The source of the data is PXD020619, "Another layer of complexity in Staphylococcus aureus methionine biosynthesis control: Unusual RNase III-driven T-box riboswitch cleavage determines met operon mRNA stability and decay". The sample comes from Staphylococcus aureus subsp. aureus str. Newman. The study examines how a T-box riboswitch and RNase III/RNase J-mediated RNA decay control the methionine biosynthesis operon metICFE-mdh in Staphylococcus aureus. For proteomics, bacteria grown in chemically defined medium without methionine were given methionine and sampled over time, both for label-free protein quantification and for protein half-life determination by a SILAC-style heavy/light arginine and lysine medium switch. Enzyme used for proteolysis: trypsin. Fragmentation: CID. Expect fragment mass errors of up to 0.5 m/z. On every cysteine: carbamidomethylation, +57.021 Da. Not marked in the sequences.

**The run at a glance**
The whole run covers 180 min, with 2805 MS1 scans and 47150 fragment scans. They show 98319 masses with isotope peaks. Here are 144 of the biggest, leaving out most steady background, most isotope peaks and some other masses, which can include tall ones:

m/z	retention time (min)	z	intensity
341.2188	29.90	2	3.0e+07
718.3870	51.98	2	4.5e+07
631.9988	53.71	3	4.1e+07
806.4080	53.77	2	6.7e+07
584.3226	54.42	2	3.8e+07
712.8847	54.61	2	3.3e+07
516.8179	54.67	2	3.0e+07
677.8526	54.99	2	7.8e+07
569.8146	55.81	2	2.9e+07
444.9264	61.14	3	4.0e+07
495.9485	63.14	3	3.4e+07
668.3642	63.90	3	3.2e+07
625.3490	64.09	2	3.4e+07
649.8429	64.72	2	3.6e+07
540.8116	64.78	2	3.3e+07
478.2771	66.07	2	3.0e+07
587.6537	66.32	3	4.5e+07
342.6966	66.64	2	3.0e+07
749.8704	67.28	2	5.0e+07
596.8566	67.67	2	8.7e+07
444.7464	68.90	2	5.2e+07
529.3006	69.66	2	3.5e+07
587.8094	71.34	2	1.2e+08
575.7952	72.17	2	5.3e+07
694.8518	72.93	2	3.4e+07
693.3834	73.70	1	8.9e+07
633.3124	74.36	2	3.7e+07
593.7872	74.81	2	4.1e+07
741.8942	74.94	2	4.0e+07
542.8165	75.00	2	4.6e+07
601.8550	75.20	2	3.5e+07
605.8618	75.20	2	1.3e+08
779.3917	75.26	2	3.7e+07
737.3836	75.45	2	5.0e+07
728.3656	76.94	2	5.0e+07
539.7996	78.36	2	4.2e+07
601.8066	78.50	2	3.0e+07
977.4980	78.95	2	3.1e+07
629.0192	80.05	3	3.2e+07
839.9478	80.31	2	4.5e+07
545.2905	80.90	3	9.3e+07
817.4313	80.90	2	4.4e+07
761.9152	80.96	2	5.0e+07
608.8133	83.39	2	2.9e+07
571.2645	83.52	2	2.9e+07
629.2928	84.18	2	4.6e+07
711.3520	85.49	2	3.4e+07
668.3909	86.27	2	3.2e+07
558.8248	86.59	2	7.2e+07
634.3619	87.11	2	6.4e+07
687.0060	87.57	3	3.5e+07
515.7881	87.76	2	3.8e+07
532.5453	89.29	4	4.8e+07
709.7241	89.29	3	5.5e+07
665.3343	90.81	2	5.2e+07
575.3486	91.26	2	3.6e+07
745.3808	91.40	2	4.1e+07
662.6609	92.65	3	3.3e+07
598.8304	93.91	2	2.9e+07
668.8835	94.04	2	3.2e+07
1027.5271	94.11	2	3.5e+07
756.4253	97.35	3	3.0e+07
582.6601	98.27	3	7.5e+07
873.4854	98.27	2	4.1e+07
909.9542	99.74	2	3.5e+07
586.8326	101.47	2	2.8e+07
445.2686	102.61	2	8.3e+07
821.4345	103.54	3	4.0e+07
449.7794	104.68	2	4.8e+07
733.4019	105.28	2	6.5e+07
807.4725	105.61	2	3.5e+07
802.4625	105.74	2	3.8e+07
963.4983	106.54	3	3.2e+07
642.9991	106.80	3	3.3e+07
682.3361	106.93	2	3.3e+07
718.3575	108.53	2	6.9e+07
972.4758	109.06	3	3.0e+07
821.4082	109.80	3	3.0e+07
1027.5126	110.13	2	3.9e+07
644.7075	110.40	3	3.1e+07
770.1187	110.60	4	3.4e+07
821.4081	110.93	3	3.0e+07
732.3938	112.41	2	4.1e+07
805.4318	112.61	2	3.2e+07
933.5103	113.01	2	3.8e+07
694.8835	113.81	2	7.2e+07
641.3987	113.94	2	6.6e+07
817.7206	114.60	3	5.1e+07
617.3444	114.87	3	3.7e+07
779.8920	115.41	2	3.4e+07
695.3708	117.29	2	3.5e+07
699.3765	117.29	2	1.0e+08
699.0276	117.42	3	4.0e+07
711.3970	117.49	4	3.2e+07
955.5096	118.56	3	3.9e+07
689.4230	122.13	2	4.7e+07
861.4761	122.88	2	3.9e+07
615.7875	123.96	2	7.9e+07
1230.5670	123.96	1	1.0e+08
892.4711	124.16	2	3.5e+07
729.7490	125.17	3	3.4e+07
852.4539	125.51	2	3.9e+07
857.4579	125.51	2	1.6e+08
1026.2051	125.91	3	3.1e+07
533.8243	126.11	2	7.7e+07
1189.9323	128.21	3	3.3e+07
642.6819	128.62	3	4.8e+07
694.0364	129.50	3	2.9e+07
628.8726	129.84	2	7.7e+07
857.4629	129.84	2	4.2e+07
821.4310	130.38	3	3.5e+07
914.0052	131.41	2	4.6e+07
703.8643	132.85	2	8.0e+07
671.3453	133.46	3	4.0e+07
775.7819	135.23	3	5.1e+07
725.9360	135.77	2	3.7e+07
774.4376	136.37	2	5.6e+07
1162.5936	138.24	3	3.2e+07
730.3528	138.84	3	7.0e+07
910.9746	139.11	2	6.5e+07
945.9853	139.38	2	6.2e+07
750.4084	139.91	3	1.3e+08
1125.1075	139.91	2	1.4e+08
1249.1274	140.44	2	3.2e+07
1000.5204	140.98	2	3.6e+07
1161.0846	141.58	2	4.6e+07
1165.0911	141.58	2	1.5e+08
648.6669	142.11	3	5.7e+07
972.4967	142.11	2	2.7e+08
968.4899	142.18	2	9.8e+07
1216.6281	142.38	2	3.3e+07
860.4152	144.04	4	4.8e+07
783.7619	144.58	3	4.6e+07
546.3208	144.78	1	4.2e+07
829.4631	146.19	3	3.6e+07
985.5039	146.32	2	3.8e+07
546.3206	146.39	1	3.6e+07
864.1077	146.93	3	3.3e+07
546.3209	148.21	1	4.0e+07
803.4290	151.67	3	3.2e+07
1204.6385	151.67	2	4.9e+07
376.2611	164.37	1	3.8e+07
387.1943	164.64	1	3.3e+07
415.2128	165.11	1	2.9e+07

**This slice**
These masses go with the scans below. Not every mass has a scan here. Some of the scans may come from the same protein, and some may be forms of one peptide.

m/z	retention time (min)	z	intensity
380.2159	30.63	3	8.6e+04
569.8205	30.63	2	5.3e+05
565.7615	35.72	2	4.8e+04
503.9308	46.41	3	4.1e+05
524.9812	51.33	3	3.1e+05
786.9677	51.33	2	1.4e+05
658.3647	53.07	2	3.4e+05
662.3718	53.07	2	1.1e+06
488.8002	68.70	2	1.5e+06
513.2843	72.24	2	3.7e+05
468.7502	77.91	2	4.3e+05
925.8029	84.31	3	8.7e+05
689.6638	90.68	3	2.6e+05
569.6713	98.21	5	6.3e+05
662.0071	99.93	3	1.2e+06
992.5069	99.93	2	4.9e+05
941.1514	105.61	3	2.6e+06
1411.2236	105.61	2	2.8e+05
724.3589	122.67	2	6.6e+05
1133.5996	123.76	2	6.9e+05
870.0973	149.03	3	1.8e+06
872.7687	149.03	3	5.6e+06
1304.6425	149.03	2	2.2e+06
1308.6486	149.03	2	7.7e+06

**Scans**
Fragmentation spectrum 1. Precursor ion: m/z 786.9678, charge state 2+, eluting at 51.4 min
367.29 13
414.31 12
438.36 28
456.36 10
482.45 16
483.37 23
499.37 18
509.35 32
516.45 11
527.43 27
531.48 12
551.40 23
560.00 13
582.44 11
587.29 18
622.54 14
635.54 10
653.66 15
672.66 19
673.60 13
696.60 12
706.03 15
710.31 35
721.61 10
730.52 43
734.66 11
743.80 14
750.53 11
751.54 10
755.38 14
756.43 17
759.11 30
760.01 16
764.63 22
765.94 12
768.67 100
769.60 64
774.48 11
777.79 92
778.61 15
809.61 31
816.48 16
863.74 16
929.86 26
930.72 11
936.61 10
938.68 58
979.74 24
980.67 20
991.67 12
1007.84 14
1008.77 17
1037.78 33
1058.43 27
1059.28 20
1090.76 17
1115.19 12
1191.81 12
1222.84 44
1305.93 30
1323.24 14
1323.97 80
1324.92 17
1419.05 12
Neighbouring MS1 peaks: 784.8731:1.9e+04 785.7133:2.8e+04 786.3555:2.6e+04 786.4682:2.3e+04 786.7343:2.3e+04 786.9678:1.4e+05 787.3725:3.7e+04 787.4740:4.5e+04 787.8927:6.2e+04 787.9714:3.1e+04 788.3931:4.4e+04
Fragment matches: 483.37 [y4]; 582.44 [y5 +V]; 809.61 [y7 +VQ]; 938.68 [y8 +E]; 1037.78 [y9 +V]; 1222.84 [y11 +GQ]; 1323.97 [y12 +T]; 730.52 [y13^2 +K(+8)]; 635.54 [b6]; 764.63 [b7 +E]; 863.74 [b8 +V]; 991.67 [b9 +Q]; 1090.76 [b10 +V]; 1191.81 [b11 +T]; 1305.93 [b12 +N]; 1419.05 [b13 +I]; 653.66 [b12^2 or y12-H2O^2]; 710.31 [b13^2 or y6]; 777.79 [prec-H2O^2]; 1324.92 [y12 iso1]
Top hit: IK(+8)TGQVEVQVTNIK(+8) (high, 99%)

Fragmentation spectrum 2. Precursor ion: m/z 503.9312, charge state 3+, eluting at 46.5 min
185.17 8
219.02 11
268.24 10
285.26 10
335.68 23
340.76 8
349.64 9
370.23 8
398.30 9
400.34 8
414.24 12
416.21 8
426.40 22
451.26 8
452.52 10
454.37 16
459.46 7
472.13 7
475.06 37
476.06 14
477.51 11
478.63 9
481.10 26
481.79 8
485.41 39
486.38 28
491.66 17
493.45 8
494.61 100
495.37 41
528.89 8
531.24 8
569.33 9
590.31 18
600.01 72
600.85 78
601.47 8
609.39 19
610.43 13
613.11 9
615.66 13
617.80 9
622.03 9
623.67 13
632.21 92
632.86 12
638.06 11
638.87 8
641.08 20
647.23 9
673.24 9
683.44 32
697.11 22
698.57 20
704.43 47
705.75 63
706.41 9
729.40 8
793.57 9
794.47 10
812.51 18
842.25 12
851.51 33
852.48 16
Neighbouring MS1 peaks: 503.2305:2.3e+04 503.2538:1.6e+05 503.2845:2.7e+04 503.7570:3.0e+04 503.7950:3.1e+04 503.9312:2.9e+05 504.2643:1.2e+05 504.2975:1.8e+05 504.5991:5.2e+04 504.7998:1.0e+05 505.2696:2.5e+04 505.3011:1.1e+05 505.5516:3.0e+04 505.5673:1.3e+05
Fragment matches: 268.24 [y2 +IK(+8)]; 454.37 [y4 +GE]; 569.33 [y5 +D]; 285.26 [y5^2]; 683.44 [y6 +N]; 812.51 [y7 +E]; 632.21 [y11^2]; 705.75 [y12^2 +F]; 698.57 [b6]; 349.64 [b6^2]; 414.24 [b7^2 +E]; 528.89 [b9^2 +ND]; 622.03 [b11^2 +GE]
Top hit: VFK(+8)DTVENDGEIK(+8) (high, 99%)

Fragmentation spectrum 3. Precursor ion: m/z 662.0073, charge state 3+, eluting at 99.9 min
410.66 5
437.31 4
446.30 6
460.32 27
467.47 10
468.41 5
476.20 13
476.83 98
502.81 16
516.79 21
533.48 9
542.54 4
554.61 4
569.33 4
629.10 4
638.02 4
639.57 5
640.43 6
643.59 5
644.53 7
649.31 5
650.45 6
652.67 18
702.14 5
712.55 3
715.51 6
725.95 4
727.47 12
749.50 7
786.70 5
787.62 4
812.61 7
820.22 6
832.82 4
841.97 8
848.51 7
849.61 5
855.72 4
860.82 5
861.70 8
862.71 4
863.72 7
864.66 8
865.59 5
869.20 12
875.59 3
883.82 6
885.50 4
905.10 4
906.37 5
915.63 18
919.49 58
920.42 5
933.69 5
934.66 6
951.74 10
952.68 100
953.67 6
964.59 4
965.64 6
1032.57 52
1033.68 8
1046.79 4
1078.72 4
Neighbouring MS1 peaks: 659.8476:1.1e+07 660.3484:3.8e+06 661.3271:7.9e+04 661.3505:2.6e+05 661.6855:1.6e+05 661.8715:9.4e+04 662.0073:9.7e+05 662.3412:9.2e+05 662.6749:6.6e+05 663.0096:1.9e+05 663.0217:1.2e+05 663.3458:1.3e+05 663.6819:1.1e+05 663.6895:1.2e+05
Fragment matches: 640.43 [y5]; 727.47 [y6 +S]; 952.68 [y8 +PQ]; 476.83 [y8^2]; 533.48 [y9^2 +L]; 650.45 [y11^2 +YA]; 848.51 [b7]; 919.49 [b8 +A]; 460.32 [b8^2]; 1032.57 [b9 +L]; 516.79 [b9^2]; 841.97 [b15^2]; 915.63 [b16^2 +F]; 849.61 [b7 iso1]; 920.42 [b8 iso1]; 953.67 [y8 iso1]; 1033.68 [b9 iso1]
Top hit: VHDGEFYALPQSPQLFK(+8) (high, 99%)

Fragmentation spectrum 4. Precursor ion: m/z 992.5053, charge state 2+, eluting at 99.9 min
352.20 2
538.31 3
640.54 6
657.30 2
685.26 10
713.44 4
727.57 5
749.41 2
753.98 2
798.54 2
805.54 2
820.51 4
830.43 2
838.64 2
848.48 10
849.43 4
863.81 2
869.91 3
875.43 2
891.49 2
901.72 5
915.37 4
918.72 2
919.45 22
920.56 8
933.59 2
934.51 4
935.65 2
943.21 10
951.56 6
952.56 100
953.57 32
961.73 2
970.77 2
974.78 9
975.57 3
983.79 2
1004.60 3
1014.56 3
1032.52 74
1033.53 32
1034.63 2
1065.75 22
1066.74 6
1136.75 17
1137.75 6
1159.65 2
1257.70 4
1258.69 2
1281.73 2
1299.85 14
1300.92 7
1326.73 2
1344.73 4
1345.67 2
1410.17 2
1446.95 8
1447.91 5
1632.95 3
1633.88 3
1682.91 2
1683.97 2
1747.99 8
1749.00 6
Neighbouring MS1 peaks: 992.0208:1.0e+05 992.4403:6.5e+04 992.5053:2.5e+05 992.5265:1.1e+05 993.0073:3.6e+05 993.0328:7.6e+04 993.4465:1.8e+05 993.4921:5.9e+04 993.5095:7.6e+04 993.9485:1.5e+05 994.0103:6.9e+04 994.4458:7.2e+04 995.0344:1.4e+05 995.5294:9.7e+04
The same neutral mass as scan 3, in a different charge state and at about the same time. The peaks in common include scan 3's b7, b8, b9, y5, y6 and y8.
Fragment matches: 640.54 [y5]; 727.57 [y6 +S]; 952.56 [y8 +PQ]; 1065.75 [y9 +L]; 1136.75 [y10 +A]; 1299.85 [y11 +Y]; 1446.95 [y12 +F]; 1632.95 [y14 +GE]; 1747.99 [y15 +D]; 943.21 [y16^2 +H]; 352.20 [b3 +VHD]; 538.31 [b5 +GE]; 685.26 [b6 +F]; 848.48 [b7 +Y]; 919.45 [b8 +A]; 1032.52 [b9 +L]; 1257.70 [b11 +PQ]; 1344.73 [b12 +S]; 1682.91 [b15 +PQL]; 838.64 [y7-NH3]; 1281.73 [y11-H2O]; 830.43 [b7-H2O]; 1014.56 [b9-H2O]; 1326.73 [b12-H2O]; 820.51 [a7]; 891.49 [a8]; 1004.60 [a9]; 983.79 [prec-H2O^2]; 849.43 [b7 iso1]; 920.56 [b8 iso1]; 953.57 [y8 iso1]; 1033.53 [b9 iso1]; 1066.74 [y9 iso1]; 1137.75 [y10 iso1]; 1258.69 [b11 iso1]; 1300.92 [y11 iso1]; 1345.67 [b12 iso1]; 1447.91 [y12 iso1]; 1633.88 [y14 iso1]; 1683.97 [b15 iso1]; 1749.00 [y15 iso1]
Top hit: VHDGEFYALPQSPQLFK(+8) (high, 99%)

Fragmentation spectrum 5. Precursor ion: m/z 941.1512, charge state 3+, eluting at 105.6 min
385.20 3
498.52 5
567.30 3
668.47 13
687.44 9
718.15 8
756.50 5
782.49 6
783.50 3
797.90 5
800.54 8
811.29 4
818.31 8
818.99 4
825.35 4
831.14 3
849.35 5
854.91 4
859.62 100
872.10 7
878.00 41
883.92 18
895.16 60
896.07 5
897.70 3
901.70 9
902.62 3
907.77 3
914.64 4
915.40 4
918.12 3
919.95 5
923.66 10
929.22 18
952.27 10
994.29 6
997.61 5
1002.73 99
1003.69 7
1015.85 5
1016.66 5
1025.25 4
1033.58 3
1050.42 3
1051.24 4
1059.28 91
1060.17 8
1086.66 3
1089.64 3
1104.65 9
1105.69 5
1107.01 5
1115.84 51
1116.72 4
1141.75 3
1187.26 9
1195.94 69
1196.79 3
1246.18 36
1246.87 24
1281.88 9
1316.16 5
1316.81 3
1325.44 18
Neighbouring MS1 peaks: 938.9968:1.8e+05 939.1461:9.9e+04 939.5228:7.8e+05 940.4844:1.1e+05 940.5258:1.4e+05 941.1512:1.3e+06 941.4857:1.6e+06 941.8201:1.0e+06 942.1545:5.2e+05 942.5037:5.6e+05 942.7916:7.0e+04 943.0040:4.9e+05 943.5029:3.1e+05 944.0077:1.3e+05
Fragment matches: 385.20 [y3 +SLR(+10)]; 498.52 [y4 +L]; 756.50 [y6 +EE]; 997.61 [y8 +QL]; 668.47 [y11^2 +SDK(+8)]; 782.49 [y13^2 +EV]; 859.62 [y15^2 +PG]; 895.16 [y16^2 +A]; 952.27 [y17^2 +N]; 1002.73 [y18^2 +T]; 1059.28 [y19^2 +L]; 1115.84 [y20^2 +L]; 1195.94 [y21^2 +C]; 1246.18 [y22^2 +T]; 1281.88 [y23^2 +A]; 1325.44 [y24^2 +S]; 883.92 [y24^3]; 818.31 [b8]; 1104.65 [b11 +TNA]; 687.44 [b7-H2O]; 1105.69 [b11 iso1]
Top hit: TASATCLLTNAPGEVSDK(+8)QLEELSLR(+10) (high, 99%)

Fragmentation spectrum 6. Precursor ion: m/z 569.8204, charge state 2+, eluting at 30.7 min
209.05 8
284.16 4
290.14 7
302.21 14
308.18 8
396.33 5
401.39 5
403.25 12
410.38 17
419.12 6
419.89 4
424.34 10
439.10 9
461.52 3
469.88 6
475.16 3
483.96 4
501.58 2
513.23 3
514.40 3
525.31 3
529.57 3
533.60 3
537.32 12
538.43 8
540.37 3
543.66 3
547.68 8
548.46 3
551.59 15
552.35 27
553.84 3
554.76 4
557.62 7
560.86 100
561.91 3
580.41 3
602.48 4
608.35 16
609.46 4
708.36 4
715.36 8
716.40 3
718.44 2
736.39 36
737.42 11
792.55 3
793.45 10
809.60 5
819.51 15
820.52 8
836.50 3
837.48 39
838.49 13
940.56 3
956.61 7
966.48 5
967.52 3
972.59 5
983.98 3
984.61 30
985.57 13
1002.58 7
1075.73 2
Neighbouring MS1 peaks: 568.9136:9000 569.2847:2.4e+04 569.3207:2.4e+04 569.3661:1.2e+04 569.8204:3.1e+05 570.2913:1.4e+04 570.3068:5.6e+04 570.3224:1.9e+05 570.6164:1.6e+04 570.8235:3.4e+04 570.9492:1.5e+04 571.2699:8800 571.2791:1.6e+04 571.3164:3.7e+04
Fragment matches: 302.21 [y2 +FK(+8)]; 403.25 [y3 +T]; 602.48 [y5 +AQ]; 715.36 [y6 +L]; 972.59 [y8 +QE]; 424.34 [b3 +R(+10)QE]; 537.32 [b4 +L]; 608.35 [b5 +A]; 736.39 [b6 +Q]; 837.48 [b7 +T]; 984.61 [b8 +F]; 284.16 [y2-H2O]; 513.23 [y4-H2O]; 718.44 [b6-H2O]; 819.51 [b7-H2O]; 966.48 [b8-H2O]; 396.33 [a3]; 560.86 [prec-H2O^2]; 609.46 [b5 iso1]; 716.40 [y6 iso1]; 737.42 [b6 iso1]; 838.49 [b7 iso1]; 985.57 [b8 iso1]
Top hit: R(+10)QELAQTFK(+8) (high, 99%)

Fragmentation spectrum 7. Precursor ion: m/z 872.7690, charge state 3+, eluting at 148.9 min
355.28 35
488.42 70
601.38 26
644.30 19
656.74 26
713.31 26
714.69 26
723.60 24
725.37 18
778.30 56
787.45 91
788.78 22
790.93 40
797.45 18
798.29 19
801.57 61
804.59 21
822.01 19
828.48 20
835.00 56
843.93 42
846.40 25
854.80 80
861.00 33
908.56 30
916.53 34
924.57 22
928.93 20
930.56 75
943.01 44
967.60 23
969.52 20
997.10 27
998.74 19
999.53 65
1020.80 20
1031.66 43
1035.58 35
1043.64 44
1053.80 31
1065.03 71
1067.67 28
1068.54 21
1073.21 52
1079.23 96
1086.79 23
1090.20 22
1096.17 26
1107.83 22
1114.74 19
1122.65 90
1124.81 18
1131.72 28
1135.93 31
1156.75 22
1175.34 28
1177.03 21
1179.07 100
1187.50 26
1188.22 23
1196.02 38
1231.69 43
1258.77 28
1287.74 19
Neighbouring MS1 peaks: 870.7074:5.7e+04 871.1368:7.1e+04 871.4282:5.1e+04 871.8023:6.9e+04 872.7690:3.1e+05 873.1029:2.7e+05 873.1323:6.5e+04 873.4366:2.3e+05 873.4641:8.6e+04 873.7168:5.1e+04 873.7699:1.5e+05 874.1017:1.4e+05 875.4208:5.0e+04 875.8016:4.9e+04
Fragment matches: 488.42 [y4]; 601.38 [y5 +L]; 801.57 [y7 +SI]; 930.56 [y8 +E]; 1043.64 [y9 +L]; 1258.77 [y11 +NT]; 1131.72 [y20^2]; 1188.22 [y21^2 +I]; 355.28 [b3 +LQI]; 797.45 [b7]; 1287.74 [b11]; 644.30 [b11^2]; 787.45 [b14^2 +ANT]; 843.93 [b15^2 +L]; 908.56 [b16^2 +E]; 1065.03 [b19^2 +SIL]; 1122.65 [b20^2 +D]; 1196.02 [b21^2 +F]; 1231.69 [b22^2 +A]; 835.00 [b15-H2O^2]; 943.01 [b17-H2O^2]; 999.53 [b18-H2O^2 or a9]
Top hit: LQISPEETEEMANTLESILDFAK(+8) (high, 99%)

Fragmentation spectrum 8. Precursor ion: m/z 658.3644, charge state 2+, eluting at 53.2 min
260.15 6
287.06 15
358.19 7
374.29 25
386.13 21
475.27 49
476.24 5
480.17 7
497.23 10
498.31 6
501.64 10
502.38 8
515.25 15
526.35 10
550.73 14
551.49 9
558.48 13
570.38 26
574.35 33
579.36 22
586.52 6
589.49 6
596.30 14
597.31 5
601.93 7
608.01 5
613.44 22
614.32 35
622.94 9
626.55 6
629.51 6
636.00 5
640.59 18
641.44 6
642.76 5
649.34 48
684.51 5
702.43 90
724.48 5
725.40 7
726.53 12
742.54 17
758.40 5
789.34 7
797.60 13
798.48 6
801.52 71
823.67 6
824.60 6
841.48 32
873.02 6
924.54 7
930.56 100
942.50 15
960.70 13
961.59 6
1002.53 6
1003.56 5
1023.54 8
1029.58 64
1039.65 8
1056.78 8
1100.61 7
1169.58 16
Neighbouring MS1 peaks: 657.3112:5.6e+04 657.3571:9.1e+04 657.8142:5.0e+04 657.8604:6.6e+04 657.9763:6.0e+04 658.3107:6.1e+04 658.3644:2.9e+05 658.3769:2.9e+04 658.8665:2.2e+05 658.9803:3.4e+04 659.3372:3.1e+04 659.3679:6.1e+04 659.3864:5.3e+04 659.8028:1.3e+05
Fragment matches: 260.15 [y2 +IK]; 374.29 [y3 +N]; 475.27 [y4 +T]; 574.35 [y5 +V]; 702.43 [y6 +Q]; 801.52 [y7 +V]; 930.56 [y8 +E]; 1029.58 [y9 +V]; 579.36 [y10^2 +Q]; 608.01 [y11^2 +G]; 287.06 [b3 +TGQ]; 386.13 [b4 +V]; 515.25 [b5 +E]; 614.32 [b6 +V]; 841.48 [b8 +QV]; 942.50 [b9 +T]; 1169.58 [b11 +NI]; 684.51 [y6-H2O]; 570.38 [y10-H2O^2]; 497.23 [b5-H2O]; 596.30 [b6-H2O]; 724.48 [b7-H2O]; 725.40 [b7-NH3]; 924.54 [b9-H2O]; 1039.65 [b10-NH3]; 358.19 [a4]; 649.34 [prec-H2O^2]; 476.24 [y4 iso1]
Top hit: TGQVEVQVTNIK (high, 99%)

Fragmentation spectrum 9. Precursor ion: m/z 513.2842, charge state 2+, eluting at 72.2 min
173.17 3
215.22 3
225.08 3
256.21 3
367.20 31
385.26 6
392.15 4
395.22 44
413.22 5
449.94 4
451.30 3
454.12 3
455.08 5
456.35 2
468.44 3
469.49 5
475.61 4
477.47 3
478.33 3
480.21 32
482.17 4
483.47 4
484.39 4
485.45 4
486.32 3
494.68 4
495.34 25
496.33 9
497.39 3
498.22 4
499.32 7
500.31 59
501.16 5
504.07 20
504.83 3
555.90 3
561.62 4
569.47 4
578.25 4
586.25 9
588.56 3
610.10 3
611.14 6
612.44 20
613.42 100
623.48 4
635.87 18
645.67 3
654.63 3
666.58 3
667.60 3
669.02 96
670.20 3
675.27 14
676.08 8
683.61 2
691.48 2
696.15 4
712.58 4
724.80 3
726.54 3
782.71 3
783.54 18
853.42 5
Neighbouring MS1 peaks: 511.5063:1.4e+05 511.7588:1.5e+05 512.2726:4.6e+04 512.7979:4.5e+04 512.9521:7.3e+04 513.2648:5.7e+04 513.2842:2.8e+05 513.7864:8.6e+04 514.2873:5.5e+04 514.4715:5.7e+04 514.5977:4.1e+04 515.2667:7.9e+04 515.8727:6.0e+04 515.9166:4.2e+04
Fragment matches: 256.21 [y2 +TK(+8)]; 385.26 [y3 +E]; 500.31 [y4 +D]; 613.42 [y5 +I]; 726.54 [y6 +L]; 783.54 [y7 +G]; 413.22 [b4]; 395.22 [b4-H2O]; 623.48 [b6-H2O]; 853.42 [b8-H2O]; 215.22 [a2]; 504.07 [prec-H2O^2]; 501.16 [y4 iso1]
Top hit: ELGLIDETK(+8) (high, 99%)

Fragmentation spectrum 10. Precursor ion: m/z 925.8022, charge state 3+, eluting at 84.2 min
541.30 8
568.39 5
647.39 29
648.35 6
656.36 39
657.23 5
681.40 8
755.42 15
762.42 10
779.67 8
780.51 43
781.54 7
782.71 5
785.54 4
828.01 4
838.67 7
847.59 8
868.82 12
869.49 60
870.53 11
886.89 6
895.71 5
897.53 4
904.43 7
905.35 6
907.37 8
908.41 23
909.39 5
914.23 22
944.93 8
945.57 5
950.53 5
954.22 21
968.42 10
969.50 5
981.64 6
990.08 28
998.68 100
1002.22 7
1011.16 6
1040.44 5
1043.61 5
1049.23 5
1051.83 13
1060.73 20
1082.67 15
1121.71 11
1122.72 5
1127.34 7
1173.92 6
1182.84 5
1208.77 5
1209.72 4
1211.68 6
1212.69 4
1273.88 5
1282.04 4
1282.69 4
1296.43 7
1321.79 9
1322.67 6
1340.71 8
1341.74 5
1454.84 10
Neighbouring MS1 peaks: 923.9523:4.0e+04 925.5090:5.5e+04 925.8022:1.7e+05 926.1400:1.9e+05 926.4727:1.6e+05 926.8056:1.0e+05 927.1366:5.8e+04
Fragment matches: 541.30 [y4]; 656.36 [y5 +D]; 755.42 [y6 +V]; 869.49 [y7 +N]; 968.42 [y8 +V]; 1082.67 [y9 +N]; 1211.68 [y10 +E]; 1340.71 [y11 +E]; 1454.84 [y12 +N]; 828.01 [y14^2 +SI]; 998.68 [y17^2 +PPF]; 1049.23 [y18^2 +T]; 780.51 [b7]; 1121.71 [b10 +PPF]; 1208.77 [b11 +S]; 1321.79 [b12 +I]; 847.59 [b15^2 +NEE]; 904.43 [b16^2 +N]; 954.22 [b17^2 +V]; 1011.16 [b18^2 +N]; 1060.73 [b19^2 +V]; 1182.84 [b21^2 +DE]; 1296.43 [b23^2 +NI]; 762.42 [b7-H2O]; 1051.83 [b19-H2O^2]; 657.23 [y5 iso1]; 781.54 [b7 iso1]; 870.53 [y7 iso1]; 969.50 [y8 iso1]; 1122.72 [b10 iso1]; 1209.72 [b11 iso1]; 1212.69 [y10 iso1]; 1341.74 [y11 iso1]
Top hit: VINK(+8)SETPPFSINEENVNVDENIR(+10) (high, 99%)

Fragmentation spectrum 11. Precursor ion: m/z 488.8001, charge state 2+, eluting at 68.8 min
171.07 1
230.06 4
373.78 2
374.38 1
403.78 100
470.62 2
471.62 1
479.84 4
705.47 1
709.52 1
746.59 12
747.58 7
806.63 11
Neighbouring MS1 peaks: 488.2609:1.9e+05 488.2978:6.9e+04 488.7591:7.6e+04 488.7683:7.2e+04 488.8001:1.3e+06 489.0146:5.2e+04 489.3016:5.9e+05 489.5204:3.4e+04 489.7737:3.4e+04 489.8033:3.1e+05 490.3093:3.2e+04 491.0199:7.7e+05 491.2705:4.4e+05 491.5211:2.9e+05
Fragment matches: 806.63 [y7]; 403.78 [y7^2]; 479.84 [prec-H2O^2]
Top hit: GIPQELALK(+8) (medium, 65%)

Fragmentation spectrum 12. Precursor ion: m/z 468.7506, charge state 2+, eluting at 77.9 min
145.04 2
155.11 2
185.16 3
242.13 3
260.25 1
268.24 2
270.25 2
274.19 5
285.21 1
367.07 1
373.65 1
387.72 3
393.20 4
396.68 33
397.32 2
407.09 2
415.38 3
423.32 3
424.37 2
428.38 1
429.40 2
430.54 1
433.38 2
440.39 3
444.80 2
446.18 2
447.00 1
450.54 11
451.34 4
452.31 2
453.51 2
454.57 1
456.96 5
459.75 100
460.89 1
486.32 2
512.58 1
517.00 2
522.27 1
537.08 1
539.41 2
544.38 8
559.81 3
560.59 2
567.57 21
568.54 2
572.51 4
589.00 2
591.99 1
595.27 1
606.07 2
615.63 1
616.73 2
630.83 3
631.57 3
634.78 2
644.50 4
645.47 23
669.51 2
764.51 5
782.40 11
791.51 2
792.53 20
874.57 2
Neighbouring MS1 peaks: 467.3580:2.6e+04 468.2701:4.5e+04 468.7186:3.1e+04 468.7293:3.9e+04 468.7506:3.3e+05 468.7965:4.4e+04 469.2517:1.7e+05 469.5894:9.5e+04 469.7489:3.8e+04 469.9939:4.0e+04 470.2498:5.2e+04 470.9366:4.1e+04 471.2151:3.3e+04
Fragment matches: 155.11 [y1 +K(+8)]; 415.38 [y3 +FI]; 544.38 [y4 +E]; 645.47 [y5 +T]; 792.53 [y6 +F]; 396.68 [y6^2]; 440.39 [y7^2 +S]; 145.04 [b2 +GS]; 393.20 [b4 +FT]; 782.40 [b7 +EFI]; 274.19 [b3-H2O]; 764.51 [b7-H2O]; 459.75 [prec-H2O^2]
Top hit: GSFTEFIK(+8) (high, 99%)

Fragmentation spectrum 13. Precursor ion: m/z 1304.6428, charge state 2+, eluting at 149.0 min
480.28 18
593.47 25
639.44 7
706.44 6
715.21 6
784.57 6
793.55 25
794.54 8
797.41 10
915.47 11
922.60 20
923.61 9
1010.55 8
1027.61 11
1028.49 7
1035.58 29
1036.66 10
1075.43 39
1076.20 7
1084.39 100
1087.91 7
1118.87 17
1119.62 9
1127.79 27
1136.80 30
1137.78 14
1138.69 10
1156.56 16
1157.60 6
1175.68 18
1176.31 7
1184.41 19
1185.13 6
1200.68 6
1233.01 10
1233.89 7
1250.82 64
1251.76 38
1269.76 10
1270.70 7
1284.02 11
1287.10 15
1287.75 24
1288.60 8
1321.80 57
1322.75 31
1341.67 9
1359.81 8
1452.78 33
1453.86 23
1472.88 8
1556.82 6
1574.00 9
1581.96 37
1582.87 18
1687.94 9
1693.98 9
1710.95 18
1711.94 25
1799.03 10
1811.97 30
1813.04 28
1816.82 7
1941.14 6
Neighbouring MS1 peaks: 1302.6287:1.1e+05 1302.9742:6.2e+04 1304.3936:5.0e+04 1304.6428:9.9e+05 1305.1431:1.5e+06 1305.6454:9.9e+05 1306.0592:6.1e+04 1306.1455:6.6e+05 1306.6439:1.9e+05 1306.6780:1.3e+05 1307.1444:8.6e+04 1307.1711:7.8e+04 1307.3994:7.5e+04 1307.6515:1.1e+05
Against scan 7, the neutral mass is about 8.01 Da lighter. Recurring here: that scan's b7 and b11. Shifted by that mass: scan 7's y4 to 480.28, y5 to 593.47, y7 to 793.55, y8 to 922.60, y9 to 1035.58.
Fragment matches: 480.28 [y4]; 593.47 [y5 +L]; 706.44 [y6 +I]; 793.55 [y7 +S]; 922.60 [y8 +E]; 1035.58 [y9 +L]; 1136.80 [y10 +T]; 1250.82 [y11 +N]; 1321.80 [y12 +A]; 1452.78 [y13 +M]; 1581.96 [y14 +E]; 1710.95 [y15 +E]; 1811.97 [y16 +T]; 1941.14 [y17 +E]; 1084.39 [y19^2 +PE]; 1127.79 [y20^2 +S]; 1184.41 [y21^2 +I]; 797.41 [b7]; 1027.61 [b9 +TE]; 1156.56 [b10 +E]; 1287.75 [b11 +M]; 1472.88 [b13 +AN]; 1574.00 [b14 +T]; 1119.62 [y10-NH3]; 1693.98 [y15-NH3]; 1075.43 [y19-H2O^2]; 1010.55 [b9-NH3]; 1269.76 [b11-H2O]; 1341.67 [b12-NH3]; 1556.82 [b14-NH3]; 1799.03 [b16-NH3]; 1118.87 [y20-H2O^2 or y10-H2O]; 794.54 [y7 iso1]; 923.61 [y8 iso1]; 1028.49 [b9 iso1]; 1036.66 [y9 iso1]; 1137.78 [y10 iso1]; 1157.60 [b10 iso1]; 1251.76 [y11 iso1]; 1288.60 [b11 iso1]; 1322.75 [y12 iso1]; 1453.86 [y13 iso1]; 1582.87 [y14 iso1]; 1813.04 [y16 iso1]
Top hit: LQISPEETEEMANTLESILDFAK (high, 99%)

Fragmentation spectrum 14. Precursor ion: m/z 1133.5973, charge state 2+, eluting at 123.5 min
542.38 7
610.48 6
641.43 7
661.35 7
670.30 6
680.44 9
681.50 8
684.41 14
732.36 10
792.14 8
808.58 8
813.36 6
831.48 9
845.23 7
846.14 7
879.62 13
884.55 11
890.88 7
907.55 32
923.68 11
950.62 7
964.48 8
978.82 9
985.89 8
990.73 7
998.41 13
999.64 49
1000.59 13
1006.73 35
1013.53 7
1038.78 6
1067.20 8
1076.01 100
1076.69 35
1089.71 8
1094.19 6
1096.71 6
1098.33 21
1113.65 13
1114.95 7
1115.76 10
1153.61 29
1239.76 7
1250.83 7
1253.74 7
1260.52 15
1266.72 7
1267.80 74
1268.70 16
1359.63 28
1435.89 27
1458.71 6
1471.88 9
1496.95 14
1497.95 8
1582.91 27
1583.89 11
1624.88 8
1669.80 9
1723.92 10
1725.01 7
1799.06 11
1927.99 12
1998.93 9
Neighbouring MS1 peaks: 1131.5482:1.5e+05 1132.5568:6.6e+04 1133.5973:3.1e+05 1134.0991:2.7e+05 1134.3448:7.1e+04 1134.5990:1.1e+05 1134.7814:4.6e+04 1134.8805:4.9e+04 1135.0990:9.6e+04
Fragment matches: 684.41 [y6]; 831.48 [y7 +F]; 999.64 [y9 +PA]; 1113.65 [y10 +N]; 1359.63 [y12 +VF]; 1458.71 [y13 +V]; 1799.06 [y16 +IVQ]; 1076.01 [y19^2 +R(+10)EG]; 680.44 [b6]; 808.58 [b7 +Q]; 907.55 [b8 +V]; 1006.73 [b9 +V]; 1153.61 [b10 +F]; 1267.80 [b11 +N]; 1435.89 [b13 +PA]; 1582.91 [b14 +F]; 792.14 [b14^2]; 1669.80 [b15 +S]; 1927.99 [b17 +EE]; 964.48 [b17^2]; 1998.93 [b18 +A]; 884.55 [y8-H2O]; 1096.71 [y10-NH3]; 1067.20 [y19-H2O^2]; 1250.83 [b11-NH3]; 879.62 [a8]; 1239.76 [a11]; 1000.59 [y9 iso1]; 1268.70 [b11 iso1]; 1583.89 [b14 iso1]
Top hit: DR(+10)EGIVQVVFNPAFSEEALK(+8) (high, 99%)

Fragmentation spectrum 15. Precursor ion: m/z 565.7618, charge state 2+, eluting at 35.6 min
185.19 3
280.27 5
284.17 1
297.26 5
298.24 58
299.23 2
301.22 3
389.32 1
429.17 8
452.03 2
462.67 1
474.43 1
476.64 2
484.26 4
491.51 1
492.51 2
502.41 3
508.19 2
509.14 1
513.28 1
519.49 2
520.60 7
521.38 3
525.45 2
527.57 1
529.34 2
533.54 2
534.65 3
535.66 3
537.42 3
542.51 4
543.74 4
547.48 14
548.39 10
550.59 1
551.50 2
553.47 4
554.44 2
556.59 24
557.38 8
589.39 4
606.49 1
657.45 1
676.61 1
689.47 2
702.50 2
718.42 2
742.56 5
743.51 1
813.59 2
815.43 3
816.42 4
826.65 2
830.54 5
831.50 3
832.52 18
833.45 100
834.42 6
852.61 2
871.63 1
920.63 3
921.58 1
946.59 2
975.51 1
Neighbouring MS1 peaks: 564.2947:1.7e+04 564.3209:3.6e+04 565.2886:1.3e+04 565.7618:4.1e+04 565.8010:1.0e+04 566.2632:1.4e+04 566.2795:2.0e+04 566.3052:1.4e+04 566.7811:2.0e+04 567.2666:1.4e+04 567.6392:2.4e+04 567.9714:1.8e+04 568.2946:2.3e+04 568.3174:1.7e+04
Fragment matches: 185.19 [y1 +R(+10)]; 298.24 [y2 +L]; 542.51 [y4 +ED]; 589.39 [b4]; 833.45 [b6 +ED]; 815.43 [b6-H2O]; 816.42 [b6-NH3]; 556.59 [prec-H2O^2]; 834.42 [b6 iso1]
Top hit: CFR(+10)DEDLR(+10) (fairly high, 95%)

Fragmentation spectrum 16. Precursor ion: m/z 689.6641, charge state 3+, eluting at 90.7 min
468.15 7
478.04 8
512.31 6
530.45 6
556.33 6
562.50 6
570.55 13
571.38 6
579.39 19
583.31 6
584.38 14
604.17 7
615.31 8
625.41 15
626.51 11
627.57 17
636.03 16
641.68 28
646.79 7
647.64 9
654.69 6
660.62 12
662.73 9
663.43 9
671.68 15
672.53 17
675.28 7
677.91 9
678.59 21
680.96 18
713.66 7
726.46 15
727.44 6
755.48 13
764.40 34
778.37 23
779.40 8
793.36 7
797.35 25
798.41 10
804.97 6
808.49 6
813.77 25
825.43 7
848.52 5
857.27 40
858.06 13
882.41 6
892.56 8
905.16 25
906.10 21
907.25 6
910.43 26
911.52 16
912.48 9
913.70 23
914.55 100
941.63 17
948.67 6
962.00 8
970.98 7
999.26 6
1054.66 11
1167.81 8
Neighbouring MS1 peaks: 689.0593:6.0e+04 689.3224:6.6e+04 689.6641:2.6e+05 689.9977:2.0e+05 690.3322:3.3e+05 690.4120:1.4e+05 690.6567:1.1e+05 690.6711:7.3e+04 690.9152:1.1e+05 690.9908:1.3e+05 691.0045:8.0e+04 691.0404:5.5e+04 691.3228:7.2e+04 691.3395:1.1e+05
Fragment matches: 478.04 [y3 +CYK(+8)]; 625.41 [y4 +F]; 726.46 [y5 +T]; 797.35 [y6 +A]; 910.43 [y7 +I]; 857.27 [b6]; 579.39 [b9^2 +NSV]; 636.03 [b10^2 +I]; 671.68 [b11^2 +A]; 727.44 [y5 iso1]; 798.41 [y6 iso1]; 911.52 [y7 iso1]
Top hit: WCK(+8)PNYNSVIATFCYK(+8) (high, 99%)

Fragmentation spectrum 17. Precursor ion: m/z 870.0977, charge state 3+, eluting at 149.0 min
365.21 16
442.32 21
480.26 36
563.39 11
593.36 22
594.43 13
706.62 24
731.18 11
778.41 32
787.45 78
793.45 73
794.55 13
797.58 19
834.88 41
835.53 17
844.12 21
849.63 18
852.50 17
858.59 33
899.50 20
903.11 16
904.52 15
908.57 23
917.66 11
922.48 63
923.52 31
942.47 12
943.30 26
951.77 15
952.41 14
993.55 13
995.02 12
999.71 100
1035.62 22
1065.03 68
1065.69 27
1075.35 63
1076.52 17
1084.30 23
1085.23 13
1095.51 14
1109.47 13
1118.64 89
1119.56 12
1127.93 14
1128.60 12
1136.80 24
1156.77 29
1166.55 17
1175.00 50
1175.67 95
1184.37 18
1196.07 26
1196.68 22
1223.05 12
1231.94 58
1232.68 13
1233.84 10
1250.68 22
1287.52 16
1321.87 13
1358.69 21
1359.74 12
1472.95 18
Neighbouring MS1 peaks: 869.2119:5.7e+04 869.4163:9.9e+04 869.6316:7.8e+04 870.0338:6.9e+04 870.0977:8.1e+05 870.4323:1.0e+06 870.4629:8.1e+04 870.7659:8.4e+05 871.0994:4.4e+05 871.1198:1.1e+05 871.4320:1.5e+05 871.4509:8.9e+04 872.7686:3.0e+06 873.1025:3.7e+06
Same neutral mass as scan 13, at another charge and at about the same time. Recurring here: that scan's y5, y7, y8, y9, y11, y12, y19^2 and y21^2.
Fragment matches: 365.21 [y3 +FAK]; 480.26 [y4 +D]; 593.36 [y5 +L]; 793.45 [y7 +SI]; 922.48 [y8 +E]; 1035.62 [y9 +L]; 1250.68 [y11 +NT]; 1321.87 [y12 +A]; 1084.30 [y19^2]; 1184.37 [y21^2 +IS]; 442.32 [b4]; 1287.52 [b11]; 1358.69 [b12 +A]; 787.45 [b14^2 +NT]; 844.12 [b15^2 +L]; 908.57 [b16^2 +E]; 1065.03 [b19^2 +SIL]; 1196.07 [b21^2 +DF]; 1231.94 [b22^2 +A]; 904.52 [y8-H2O]; 1232.68 [y11-H2O]; 778.41 [b14-H2O^2]; 834.88 [b15-H2O^2]; 899.50 [b16-H2O^2]; 999.71 [b18-H2O^2]; 1128.60 [a10]; 1118.64 [y10-H2O or y20-H2O^2]; 794.55 [y7 iso1]; 923.52 [y8 iso1]; 1233.84 [y11-H2O iso1]; 1359.74 [b12 iso1]
Top hit: LQISPEETEEMANTLESILDFAK (high, 99%)

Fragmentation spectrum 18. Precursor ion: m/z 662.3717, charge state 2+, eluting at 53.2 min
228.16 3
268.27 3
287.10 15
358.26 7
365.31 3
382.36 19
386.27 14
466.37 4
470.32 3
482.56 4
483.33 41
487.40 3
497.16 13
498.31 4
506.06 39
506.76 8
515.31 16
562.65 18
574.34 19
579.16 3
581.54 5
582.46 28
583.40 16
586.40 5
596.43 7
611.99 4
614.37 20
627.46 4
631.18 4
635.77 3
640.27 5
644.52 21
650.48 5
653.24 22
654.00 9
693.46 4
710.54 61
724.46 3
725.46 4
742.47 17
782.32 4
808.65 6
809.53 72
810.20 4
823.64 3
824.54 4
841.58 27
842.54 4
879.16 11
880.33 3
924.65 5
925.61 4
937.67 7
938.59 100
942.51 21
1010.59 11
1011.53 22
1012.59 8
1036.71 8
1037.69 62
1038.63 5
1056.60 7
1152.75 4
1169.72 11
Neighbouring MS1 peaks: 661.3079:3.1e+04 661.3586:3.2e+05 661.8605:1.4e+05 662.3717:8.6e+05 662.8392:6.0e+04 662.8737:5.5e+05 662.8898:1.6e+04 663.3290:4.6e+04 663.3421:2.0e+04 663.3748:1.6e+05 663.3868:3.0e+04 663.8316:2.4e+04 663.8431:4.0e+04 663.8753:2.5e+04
Compared with scan 8, this peptide measures about 8.01 Da heavier. Shared peaks include that scan's b3, b4, b5, b6, b8, b9 and b11. Shifted by that mass: scan 8's y2 to 268.27, y3 to 382.36, y4 to 483.33, y5 to 582.46, y6 to 710.54.
Fragment matches: 268.27 [y2 +IK(+8)]; 382.36 [y3 +N]; 483.33 [y4 +T]; 582.46 [y5 +V]; 710.54 [y6 +Q]; 809.53 [y7 +V]; 938.59 [y8 +E]; 1037.69 [y9 +V]; 611.99 [y11^2 +GQ]; 287.10 [b3 +TGQ]; 386.27 [b4 +V]; 515.31 [b5 +E]; 614.37 [b6 +V]; 742.47 [b7 +Q]; 841.58 [b8 +V]; 942.51 [b9 +T]; 1056.60 [b10 +N]; 1169.72 [b11 +I]; 365.31 [y3-NH3]; 466.37 [y4-NH3]; 693.46 [y6-NH3]; 497.16 [b5-H2O]; 596.43 [b6-H2O]; 724.46 [b7-H2O]; 725.46 [b7-NH3]; 824.54 [b8-NH3]; 924.65 [b9-H2O]; 1152.75 [b11-NH3]; 358.26 [a4]; 487.40 [a5]; 586.40 [a6]; 653.24 [prec-H2O^2]; 842.54 [b8 iso1]
Top hit: TGQVEVQVTNIK(+8) (high, 99%)

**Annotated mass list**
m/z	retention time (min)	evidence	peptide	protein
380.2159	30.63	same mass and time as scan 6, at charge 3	R(+10)QELAQTFK(+8)	aspS
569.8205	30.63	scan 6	R(+10)QELAQTFK(+8)	aspS
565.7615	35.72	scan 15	CFR(+10)DEDLR(+10)	aspS
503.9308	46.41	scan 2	VFK(+8)DTVENDGEIK(+8)	aspS
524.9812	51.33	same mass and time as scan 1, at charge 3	IK(+8)TGQVEVQVTNIK(+8)	aspS
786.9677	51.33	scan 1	IK(+8)TGQVEVQVTNIK(+8)	aspS
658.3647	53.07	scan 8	TGQVEVQVTNIK	aspS
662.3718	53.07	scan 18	TGQVEVQVTNIK(+8)	aspS
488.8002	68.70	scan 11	GIPQELALK(+8) (uncertain)	gatC, if the peptide is right
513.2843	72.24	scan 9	ELGLIDETK(+8)	aspS
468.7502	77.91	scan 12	GSFTEFIK(+8)	capF
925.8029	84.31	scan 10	VINK(+8)SETPPFSINEENVNVDENIR(+10)	aspS
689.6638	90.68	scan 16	WCK(+8)PNYNSVIATFCYK(+8)	capF
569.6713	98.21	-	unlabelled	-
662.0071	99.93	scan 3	VHDGEFYALPQSPQLFK(+8)	aspS
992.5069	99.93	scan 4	VHDGEFYALPQSPQLFK(+8)	aspS
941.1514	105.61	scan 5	TASATCLLTNAPGEVSDK(+8)QLEELSLR(+10)	aspS
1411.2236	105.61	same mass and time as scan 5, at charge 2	TASATCLLTNAPGEVSDK(+8)QLEELSLR(+10)	aspS
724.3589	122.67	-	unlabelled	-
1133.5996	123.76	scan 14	DR(+10)EGIVQVVFNPAFSEEALK(+8)	aspS
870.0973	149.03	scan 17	LQISPEETEEMANTLESILDFAK	gatC
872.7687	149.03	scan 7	LQISPEETEEMANTLESILDFAK(+8)	gatC
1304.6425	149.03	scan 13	LQISPEETEEMANTLESILDFAK	gatC
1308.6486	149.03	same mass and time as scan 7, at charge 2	LQISPEETEEMANTLESILDFAK(+8)	gatC

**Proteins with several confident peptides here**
- Scans 1, 2, 3, 4, 5, 6, 8, 9, 10, 14, 15 and 18: 10 peptides of Aspartate--tRNA ligase (aspS, A6QHH2). These scans cover residues 42-61, 90-127, 137-145, 188-204, 221-228, 313-325, 418-426 and 560-585 of its 588 residues.
- Scans 12 and 16: 2 peptides of Capsular polysaccharide synthesis enzyme CapF (capF, A0A0H3KDF0). These scans cover residues 137-152 and 260-267 of its 369 residues.